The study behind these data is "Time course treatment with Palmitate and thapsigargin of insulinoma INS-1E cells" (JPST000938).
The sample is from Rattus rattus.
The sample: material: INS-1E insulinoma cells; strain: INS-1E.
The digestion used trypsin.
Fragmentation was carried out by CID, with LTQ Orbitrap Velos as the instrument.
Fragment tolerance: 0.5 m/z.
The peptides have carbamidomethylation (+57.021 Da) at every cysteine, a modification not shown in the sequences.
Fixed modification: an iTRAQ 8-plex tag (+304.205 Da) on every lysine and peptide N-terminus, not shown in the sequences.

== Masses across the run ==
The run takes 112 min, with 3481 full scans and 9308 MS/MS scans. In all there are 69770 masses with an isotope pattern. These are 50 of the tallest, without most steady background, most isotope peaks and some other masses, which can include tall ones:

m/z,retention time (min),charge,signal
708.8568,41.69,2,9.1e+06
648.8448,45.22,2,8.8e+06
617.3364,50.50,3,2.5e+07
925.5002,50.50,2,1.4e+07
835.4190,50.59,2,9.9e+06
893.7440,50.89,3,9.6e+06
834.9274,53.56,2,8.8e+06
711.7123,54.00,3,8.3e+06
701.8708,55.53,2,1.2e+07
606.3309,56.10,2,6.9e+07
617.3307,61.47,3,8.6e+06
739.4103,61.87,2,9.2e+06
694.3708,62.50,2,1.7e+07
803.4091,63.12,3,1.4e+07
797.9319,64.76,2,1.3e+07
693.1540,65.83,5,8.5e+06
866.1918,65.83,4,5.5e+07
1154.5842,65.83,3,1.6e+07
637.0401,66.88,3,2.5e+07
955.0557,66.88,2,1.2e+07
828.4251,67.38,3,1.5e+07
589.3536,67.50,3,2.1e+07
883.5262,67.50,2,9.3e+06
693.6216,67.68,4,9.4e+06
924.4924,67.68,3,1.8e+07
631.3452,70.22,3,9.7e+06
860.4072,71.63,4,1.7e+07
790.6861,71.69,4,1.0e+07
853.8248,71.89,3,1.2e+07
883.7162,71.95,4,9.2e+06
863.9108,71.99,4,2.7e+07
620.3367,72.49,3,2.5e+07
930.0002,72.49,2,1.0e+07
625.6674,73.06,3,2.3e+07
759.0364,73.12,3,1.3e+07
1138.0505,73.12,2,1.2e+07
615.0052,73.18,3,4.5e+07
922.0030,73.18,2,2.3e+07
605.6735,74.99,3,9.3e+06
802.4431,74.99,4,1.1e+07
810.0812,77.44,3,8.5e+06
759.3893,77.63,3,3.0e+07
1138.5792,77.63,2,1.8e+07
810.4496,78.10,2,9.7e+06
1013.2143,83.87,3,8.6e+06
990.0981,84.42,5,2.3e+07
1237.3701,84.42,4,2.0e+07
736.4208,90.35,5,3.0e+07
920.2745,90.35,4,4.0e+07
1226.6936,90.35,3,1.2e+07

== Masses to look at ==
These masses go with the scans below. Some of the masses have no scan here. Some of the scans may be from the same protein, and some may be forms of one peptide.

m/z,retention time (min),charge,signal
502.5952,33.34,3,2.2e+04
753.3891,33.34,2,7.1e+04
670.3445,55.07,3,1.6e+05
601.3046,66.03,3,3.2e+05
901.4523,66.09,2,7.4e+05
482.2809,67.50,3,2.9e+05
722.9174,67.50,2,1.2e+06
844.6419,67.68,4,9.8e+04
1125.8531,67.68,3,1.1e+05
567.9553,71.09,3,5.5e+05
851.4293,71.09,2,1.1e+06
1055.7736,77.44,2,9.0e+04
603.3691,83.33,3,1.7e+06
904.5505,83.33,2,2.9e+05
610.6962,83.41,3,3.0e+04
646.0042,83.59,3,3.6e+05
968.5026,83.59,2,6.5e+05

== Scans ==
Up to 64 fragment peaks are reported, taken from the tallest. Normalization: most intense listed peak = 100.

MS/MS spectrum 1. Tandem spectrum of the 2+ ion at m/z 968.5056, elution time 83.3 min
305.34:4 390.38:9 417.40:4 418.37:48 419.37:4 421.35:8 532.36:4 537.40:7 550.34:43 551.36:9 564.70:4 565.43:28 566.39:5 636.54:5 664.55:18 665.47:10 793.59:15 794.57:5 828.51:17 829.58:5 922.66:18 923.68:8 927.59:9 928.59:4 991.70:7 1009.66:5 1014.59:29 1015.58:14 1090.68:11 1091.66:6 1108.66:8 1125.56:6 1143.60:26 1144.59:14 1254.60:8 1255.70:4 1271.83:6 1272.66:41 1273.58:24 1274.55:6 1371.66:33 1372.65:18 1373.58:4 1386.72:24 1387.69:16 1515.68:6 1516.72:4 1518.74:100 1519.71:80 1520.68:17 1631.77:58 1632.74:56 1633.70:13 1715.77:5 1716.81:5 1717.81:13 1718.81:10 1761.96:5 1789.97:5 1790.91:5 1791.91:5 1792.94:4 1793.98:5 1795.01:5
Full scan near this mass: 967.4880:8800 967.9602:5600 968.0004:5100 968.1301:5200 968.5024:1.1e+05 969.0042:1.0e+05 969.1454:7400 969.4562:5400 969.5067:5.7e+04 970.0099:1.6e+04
Proposed peptides:
1. IFVEESVYDEFVR	almost certain, 99%
Protein: Aldehyde dehydrogenase 1A1 (Aldh1a1, P51647, Rattus norvegicus)
Explained peaks:
  390.38 a1
  418.37 b1
  419.37 b1 13C
  421.35 y3
  532.36 y4-H2O
  537.40 a2
  550.34 y4
  551.36 y4 13C
  565.43 b2
  566.39 b2 13C
  636.54 a3
  664.55 b3
  793.59 b4
  794.57 b4 13C
  828.51 y6
  829.58 y6 13C
  922.66 b5
  923.68 b5 13C
  927.59 y7
  928.59 y7 13C
  991.70 b6-H2O
  1009.66 b6
  1014.59 y8
  1015.58 y8 13C
  1090.68 b7-H2O
  1091.66 b7-H2O 13C
  1108.66 b7
  1125.56 y9-H2O
  1143.60 y9
  1144.59 y9 13C
  1254.60 y10-H2O
  1271.83 b8
  1272.66 y10
  1273.58 y10 13C
  1371.66 y11
  1372.65 y11 13C
  1386.72 b9
  1387.69 b9 13C
  1515.68 b10
  1516.72 b10 13C
  1518.74 y12
  1519.71 y12 13C
  1761.96 b12

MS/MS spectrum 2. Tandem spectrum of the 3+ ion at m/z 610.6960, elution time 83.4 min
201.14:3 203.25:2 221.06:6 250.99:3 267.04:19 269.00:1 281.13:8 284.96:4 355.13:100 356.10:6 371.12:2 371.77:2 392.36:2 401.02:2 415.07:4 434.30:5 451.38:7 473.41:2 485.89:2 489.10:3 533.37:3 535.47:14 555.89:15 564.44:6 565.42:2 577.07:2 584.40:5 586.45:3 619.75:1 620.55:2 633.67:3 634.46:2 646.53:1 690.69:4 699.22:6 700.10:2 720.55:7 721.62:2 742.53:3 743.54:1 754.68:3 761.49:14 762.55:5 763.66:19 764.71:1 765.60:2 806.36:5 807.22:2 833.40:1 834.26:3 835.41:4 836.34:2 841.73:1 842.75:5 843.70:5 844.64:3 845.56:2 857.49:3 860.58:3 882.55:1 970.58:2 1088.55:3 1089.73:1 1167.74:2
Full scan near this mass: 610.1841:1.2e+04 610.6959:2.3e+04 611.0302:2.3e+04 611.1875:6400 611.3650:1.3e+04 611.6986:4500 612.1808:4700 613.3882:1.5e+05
Proposed peptides: no peptide assigned

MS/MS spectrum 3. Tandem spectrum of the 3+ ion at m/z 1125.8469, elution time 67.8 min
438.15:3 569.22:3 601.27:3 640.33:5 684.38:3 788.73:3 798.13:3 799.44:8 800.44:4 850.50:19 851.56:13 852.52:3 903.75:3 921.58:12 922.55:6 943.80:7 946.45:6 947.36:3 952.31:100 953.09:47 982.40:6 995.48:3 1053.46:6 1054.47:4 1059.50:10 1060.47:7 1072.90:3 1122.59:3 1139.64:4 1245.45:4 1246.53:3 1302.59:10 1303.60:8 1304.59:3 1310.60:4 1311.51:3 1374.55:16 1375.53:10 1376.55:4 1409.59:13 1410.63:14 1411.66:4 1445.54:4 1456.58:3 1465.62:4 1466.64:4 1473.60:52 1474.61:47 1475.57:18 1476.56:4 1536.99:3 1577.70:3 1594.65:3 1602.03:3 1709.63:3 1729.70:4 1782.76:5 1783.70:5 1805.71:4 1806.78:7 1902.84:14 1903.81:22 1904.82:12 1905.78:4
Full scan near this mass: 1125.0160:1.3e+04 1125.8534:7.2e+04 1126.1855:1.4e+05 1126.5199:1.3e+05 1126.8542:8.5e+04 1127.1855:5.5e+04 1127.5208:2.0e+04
Proposed peptides:
1. SYEDM(ox)IGEEVPPDQYYW(diox)APLAQHER	highly likely, 90%
Protein: Catenin delta 1 (Ctnnd1, A0ABK0LIE1, Rattus norvegicus)
Explained peaks:
  569.22 y4
  640.33 y5
  684.38 b3
  799.44 b4
  800.44 b4 13C
  850.50 y7
  851.56 y7 13C
  921.58 y8
  922.55 y8 13C
  946.45 b5
  947.36 b5 13C
  952.31 y15++
  1059.50 b6
  1060.47 b6 13C
  1139.64 y9
  1245.45 b8
  1246.53 b8 13C
  1302.59 y10
  1303.60 y10 13C
  1374.55 b9
  1375.53 b9 13C
  1465.62 y11
  1466.64 y11 13C
  1473.60 b10
  1474.61 b10 13C
  1782.76 b13
  1783.70 b13 13C
  1805.71 y14
  1902.84 y15

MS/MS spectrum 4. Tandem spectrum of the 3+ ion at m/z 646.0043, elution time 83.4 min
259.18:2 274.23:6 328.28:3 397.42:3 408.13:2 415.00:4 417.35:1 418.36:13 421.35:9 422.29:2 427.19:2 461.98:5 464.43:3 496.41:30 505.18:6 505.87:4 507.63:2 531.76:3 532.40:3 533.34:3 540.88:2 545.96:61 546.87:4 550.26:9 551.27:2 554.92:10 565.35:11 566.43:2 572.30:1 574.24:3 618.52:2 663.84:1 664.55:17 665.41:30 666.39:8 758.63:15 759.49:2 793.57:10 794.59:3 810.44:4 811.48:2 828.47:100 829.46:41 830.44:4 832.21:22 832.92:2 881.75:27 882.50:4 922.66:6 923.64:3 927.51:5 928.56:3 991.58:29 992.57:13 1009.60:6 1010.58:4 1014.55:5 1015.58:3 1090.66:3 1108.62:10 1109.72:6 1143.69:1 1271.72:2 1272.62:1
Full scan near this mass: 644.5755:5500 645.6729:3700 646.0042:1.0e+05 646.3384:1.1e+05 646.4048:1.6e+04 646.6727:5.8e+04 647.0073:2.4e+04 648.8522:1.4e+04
Same neutral mass as scan 1, in a different charge state and at about the same time. Shared peaks include that scan's b8, y3, y4, y6, y7, y8, y9 and y10.
Proposed peptides:
1. IFVEESVYDEFVR	almost certain, 99%
Protein: Aldehyde dehydrogenase 1A1 (Aldh1a1, P51647, Rattus norvegicus)
Explained peaks:
  274.23 y2
  415.00 y6++
  418.36 b1
  421.35 y3
  422.29 y3 13C
  464.43 y7++
  496.41 b6-H2O++
  532.40 y4-H2O
  545.96 b7-H2O++
  550.26 y4
  551.27 y4 13C
  554.92 b7++
  565.35 b2
  566.43 b2 13C
  664.55 b3
  665.41 y5
  666.39 y5 13C
  758.63 b10++
  793.57 b4
  794.59 b4 13C
  810.44 y6-H2O
  811.48 y6-H2O 13C
  828.47 y6
  829.46 y6 13C
  832.21 b11++
  881.75 b12++
  922.66 b5
  923.64 b5 13C
  927.51 y7
  928.56 y7 13C
  991.58 b6-H2O
  992.57 b6-H2O 13C
  1009.60 b6
  1010.58 b6 13C
  1014.55 y8
  1015.58 y8 13C
  1090.66 b7-H2O
  1108.62 b7
  1109.72 b7 13C
  1143.69 y9
  1271.72 b8
  1272.62 y10

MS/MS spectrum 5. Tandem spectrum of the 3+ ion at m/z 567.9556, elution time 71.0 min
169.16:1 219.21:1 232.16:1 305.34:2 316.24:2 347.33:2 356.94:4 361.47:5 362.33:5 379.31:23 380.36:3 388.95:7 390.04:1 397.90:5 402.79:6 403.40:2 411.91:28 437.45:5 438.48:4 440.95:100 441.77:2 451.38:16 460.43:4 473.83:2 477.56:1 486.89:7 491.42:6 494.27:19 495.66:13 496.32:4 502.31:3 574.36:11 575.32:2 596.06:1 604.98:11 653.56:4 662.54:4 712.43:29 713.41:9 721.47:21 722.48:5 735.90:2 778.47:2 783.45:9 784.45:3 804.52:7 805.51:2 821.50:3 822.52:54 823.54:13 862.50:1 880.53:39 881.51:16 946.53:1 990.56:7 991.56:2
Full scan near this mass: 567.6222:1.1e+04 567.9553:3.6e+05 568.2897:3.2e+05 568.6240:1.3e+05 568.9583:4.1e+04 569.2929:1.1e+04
Proposed peptides:
1. GPDFTPAFADFGR	almost certain, 99%
Protein: Eukaryotic translation initiation factor 4 gamma, 3 (Eif4g3, A0A8I6A378, Rattus norvegicus)
Explained peaks:
  356.94 y6++
  379.31 y3
  380.36 y3 13C
  411.91 b5++
  440.95 y8++
  451.38 b6-H2O++
  460.43 b6++
  486.89 b7-H2O++
  491.42 y9++
  494.27 y4
  495.66 b7++
  574.36 b3
  575.32 b3 13C
  604.98 b9++
  653.56 b10-H2O++
  712.43 y6
  713.41 y6 13C
  721.47 b4
  722.48 b4 13C
  783.45 y7
  784.45 y7 13C
  804.52 b5-H2O
  805.51 b5-H2O 13C
  822.52 b5
  823.54 b5 13C
  880.53 y8
  881.51 y8 13C
  990.56 b7
  991.56 b7 13C

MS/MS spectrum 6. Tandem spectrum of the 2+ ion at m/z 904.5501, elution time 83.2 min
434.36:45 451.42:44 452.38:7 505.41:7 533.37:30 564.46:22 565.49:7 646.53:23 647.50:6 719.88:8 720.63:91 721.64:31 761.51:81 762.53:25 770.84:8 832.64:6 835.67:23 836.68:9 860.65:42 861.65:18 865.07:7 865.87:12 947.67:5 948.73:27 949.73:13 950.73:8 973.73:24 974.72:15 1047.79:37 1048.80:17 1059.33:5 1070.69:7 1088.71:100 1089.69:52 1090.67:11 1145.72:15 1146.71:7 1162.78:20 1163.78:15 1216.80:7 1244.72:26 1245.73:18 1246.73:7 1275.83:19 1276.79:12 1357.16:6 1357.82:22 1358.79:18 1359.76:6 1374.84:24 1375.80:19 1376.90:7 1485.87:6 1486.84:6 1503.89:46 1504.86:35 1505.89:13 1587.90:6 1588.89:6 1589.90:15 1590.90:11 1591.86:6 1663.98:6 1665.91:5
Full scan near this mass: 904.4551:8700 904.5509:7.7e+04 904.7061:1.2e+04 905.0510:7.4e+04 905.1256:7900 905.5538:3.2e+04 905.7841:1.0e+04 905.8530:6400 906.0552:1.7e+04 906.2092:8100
Proposed peptides:
1. EVLDVLDGVLK	almost certain, 99%
Protein: Small ribosomal subunit protein mS27 (Mrps27, D4A3E8, Rattus norvegicus)
Explained peaks:
  434.36 b1
  451.42 y1
  452.38 y1 13C
  505.41 a2
  533.37 b2
  564.46 y2
  565.49 y2 13C
  646.53 b3
  647.50 b3 13C
  720.63 y4
  721.64 y4 13C
  761.51 b4
  762.53 b4 13C
  832.64 a5
  835.67 y5
  836.68 y5 13C
  860.65 b5
  861.65 b5 13C
  948.73 y6
  949.73 y6 13C
  973.73 b6
  974.72 b6 13C
  1047.79 y7
  1048.80 y7 13C
  1070.69 b7-H2O
  1088.71 b7
  1089.69 b7 13C
  1145.72 b8
  1146.71 b8 13C
  1162.78 y8
  1163.78 y8 13C
  1216.80 a9
  1244.72 b9
  1245.73 b9 13C
  1275.83 y9
  1276.79 y9 13C
  1357.82 b10
  1358.79 b10 13C
  1374.84 y10
  1375.80 y10 13C

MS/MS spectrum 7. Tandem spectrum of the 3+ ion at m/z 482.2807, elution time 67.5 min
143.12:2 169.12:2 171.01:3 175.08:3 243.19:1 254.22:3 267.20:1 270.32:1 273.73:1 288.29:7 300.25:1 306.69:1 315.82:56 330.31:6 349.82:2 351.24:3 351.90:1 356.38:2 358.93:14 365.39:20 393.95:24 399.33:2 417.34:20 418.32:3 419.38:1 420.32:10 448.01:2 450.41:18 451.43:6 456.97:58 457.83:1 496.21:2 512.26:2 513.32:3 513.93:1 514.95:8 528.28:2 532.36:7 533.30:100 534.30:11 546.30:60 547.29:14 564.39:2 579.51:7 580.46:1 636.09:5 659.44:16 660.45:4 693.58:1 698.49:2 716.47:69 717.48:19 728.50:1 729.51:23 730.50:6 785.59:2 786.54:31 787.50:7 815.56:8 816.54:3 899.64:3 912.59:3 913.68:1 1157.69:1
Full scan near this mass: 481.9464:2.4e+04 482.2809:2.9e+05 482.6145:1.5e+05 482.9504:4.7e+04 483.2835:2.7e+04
Proposed peptides:
1. DLPVGLEELR	almost certain, 99%
Protein: [histone H3]-trimethyl-L-lysine(4) demethylase (Kdm5c, A0ABK0LYB6, Rattus norvegicus)
Explained peaks:
  175.08 y1
  288.29 y2
  315.82 b3++
  330.31 y5++
  358.93 y6++
  365.39 b4++
  393.95 b5++
  417.34 y3
  418.32 y3 13C
  420.32 b1
  450.41 b6++
  456.97 y8++
  513.32 y9++
  514.95 b7++
  533.30 b2
  534.30 b2 13C
  546.30 y4
  547.29 y4 13C
  579.51 b8++
  636.09 b9++
  659.44 y5
  660.45 y5 13C
  698.49 y6-H2O
  716.47 y6
  717.48 y6 13C
  729.51 b4
  730.50 b4 13C
  786.54 b5
  787.50 b5 13C
  815.56 y7
  816.54 y7 13C
  899.64 b6
  912.59 y8
  913.68 y8 13C
  1157.69 b8

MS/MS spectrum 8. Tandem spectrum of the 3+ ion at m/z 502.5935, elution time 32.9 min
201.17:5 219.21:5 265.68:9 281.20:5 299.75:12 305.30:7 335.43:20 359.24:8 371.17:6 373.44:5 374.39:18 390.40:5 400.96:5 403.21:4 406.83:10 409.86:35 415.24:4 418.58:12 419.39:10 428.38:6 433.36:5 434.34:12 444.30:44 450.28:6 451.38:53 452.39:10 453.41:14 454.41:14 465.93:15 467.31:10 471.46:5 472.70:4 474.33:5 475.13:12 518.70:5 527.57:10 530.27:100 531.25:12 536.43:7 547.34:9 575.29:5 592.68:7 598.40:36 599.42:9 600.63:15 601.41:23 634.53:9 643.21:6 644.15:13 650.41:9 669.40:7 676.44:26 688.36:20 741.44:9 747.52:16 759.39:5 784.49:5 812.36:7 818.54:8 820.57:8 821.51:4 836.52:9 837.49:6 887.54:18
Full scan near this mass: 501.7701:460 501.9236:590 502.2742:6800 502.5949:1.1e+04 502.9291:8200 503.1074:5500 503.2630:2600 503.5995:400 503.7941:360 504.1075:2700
Proposed peptides:
1. ELEAASAPEER	almost certain, 99%
Protein: Eukaryotic translation initiation factor 4 gamma, 3 (Eif4g3, A0A8I6A378, Rattus norvegicus)
Explained peaks:
  265.68 y4++
  406.83 y8-H2O++
  409.86 b5++
  415.24 y3-H2O
  433.36 y3
  434.34 b1
  444.30 b6-H2O++
  453.41 b6++
  530.27 y4
  531.25 y4 13C
  547.34 b2
  601.41 y5
  676.44 b3
  688.36 y6
  741.44 y7-H2O
  747.52 b4
  759.39 y7
  818.54 b5
  887.54 b6-H2O

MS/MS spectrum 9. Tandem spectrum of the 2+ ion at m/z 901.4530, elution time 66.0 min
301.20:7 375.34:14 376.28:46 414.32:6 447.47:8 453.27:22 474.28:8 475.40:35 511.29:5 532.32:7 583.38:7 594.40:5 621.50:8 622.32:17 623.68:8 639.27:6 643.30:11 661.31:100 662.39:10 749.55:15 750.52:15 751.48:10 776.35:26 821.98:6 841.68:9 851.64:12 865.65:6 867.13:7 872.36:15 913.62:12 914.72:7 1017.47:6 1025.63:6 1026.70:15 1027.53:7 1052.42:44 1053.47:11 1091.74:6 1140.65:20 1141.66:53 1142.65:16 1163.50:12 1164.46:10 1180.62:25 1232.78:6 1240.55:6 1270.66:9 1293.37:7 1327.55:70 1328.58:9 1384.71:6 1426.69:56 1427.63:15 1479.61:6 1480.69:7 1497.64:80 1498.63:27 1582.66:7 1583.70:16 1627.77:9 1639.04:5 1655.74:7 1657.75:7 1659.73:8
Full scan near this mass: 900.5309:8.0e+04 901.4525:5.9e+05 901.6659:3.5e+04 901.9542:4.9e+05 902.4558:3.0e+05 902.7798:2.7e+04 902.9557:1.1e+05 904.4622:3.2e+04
Proposed peptides:
1. AVFQYIDENQDR	almost certain, 99%
Protein: Cytosolic non-specific dipeptidase (Cndp2, Q6Q0N1, Rattus norvegicus)
Explained peaks:
  376.28 b1
  447.47 a2
  475.40 b2
  532.32 y4
  594.40 a3
  622.32 b3
  643.30 y5-H2O
  661.31 y5
  662.39 y5 13C
  750.52 b4
  776.35 y6
  872.36 y7-NH3
  913.62 b5
  914.72 b5 13C
  1026.70 b6
  1027.53 b6 13C
  1052.42 y8
  1053.47 y8 13C
  1141.66 b7
  1142.65 b7 13C
  1163.50 y9-NH3
  1164.46 y9-NH3 13C
  1180.62 y9
  1270.66 b8
  1327.55 y10
  1328.58 y10 13C
  1384.71 b9
  1426.69 y11
  1427.63 y11 13C
  1627.77 b11

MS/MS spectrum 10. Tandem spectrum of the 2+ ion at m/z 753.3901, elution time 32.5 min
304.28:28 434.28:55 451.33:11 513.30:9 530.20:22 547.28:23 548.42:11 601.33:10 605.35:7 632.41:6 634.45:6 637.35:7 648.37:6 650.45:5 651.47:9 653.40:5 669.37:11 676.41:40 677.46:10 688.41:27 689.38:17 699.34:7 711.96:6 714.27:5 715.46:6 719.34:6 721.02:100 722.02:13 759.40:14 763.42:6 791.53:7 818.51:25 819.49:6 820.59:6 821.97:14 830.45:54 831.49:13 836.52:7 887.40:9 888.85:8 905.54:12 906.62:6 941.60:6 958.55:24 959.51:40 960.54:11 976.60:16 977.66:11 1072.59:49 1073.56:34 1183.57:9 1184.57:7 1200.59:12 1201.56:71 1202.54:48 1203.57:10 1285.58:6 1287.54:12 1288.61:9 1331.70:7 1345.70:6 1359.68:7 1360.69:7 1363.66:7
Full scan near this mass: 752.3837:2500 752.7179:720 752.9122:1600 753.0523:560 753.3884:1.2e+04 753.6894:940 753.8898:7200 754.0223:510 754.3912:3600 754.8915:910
The same neutral mass as scan 8, at another charge and at about the same time. The peaks in common include scan 8's b1, b2, b3, b5, y4, y5, y6 and y7.
Proposed peptides:
1. ELEAASAPEER	almost certain, 99%
Protein: Eukaryotic translation initiation factor 4 gamma, 3 (Eif4g3, A0A8I6A378, Rattus norvegicus)
Explained peaks:
  304.28 y2
  434.28 b1
  513.30 y4-NH3
  530.20 y4
  547.28 b2
  548.42 b2 13C
  601.33 y5
  648.37 a3
  676.41 b3
  677.46 b3 13C
  688.41 y6
  759.40 y7
  818.51 b5
  819.49 b5 13C
  830.45 y8
  831.49 y8 13C
  905.54 b6
  906.62 b6 13C
  941.60 y9-H2O
  958.55 b7-H2O
  959.51 y9
  960.54 y9 13C
  976.60 b7
  977.66 b7 13C
  1072.59 y10
  1331.70 b10

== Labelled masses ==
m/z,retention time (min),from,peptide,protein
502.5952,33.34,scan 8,ELEAASAPEER,Eif4g3
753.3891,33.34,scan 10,ELEAASAPEER,Eif4g3
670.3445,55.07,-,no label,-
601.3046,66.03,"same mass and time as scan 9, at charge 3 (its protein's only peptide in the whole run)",AVFQYIDENQDR,Cndp2 (rests on one peptide)
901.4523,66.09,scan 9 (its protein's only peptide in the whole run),AVFQYIDENQDR,Cndp2 (rests on one peptide)
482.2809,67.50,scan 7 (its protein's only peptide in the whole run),DLPVGLEELR,Kdm5c (rests on one peptide)
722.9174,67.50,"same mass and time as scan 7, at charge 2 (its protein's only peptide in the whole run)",DLPVGLEELR,Kdm5c (rests on one peptide)
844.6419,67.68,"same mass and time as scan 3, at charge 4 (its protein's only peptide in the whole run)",SYEDM(ox)IGEEVPPDQYYW(diox)APLAQHER,Ctnnd1 (rests on one peptide)
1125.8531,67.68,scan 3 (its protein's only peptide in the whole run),SYEDM(ox)IGEEVPPDQYYW(diox)APLAQHER,Ctnnd1 (rests on one peptide)
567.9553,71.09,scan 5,GPDFTPAFADFGR,Eif4g3
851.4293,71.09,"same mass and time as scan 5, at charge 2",GPDFTPAFADFGR,Eif4g3
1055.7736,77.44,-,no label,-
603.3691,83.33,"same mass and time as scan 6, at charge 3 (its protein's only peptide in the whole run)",EVLDVLDGVLK,Mrps27 (rests on one peptide)
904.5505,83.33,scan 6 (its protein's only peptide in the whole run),EVLDVLDGVLK,Mrps27 (rests on one peptide)
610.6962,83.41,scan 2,no label,-
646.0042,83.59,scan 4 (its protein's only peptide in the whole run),IFVEESVYDEFVR,Aldh1a1 (rests on one peptide)
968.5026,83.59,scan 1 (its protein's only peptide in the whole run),IFVEESVYDEFVR,Aldh1a1 (rests on one peptide)

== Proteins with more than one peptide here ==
- Scans 5, 8 and 10: 2 peptides of Eukaryotic translation initiation factor 4 gamma, 3 (Eif4g3, A0A8I6A378, Rattus norvegicus). These scans cover residues 859-871 and 1046-1056 of its 1769 residues.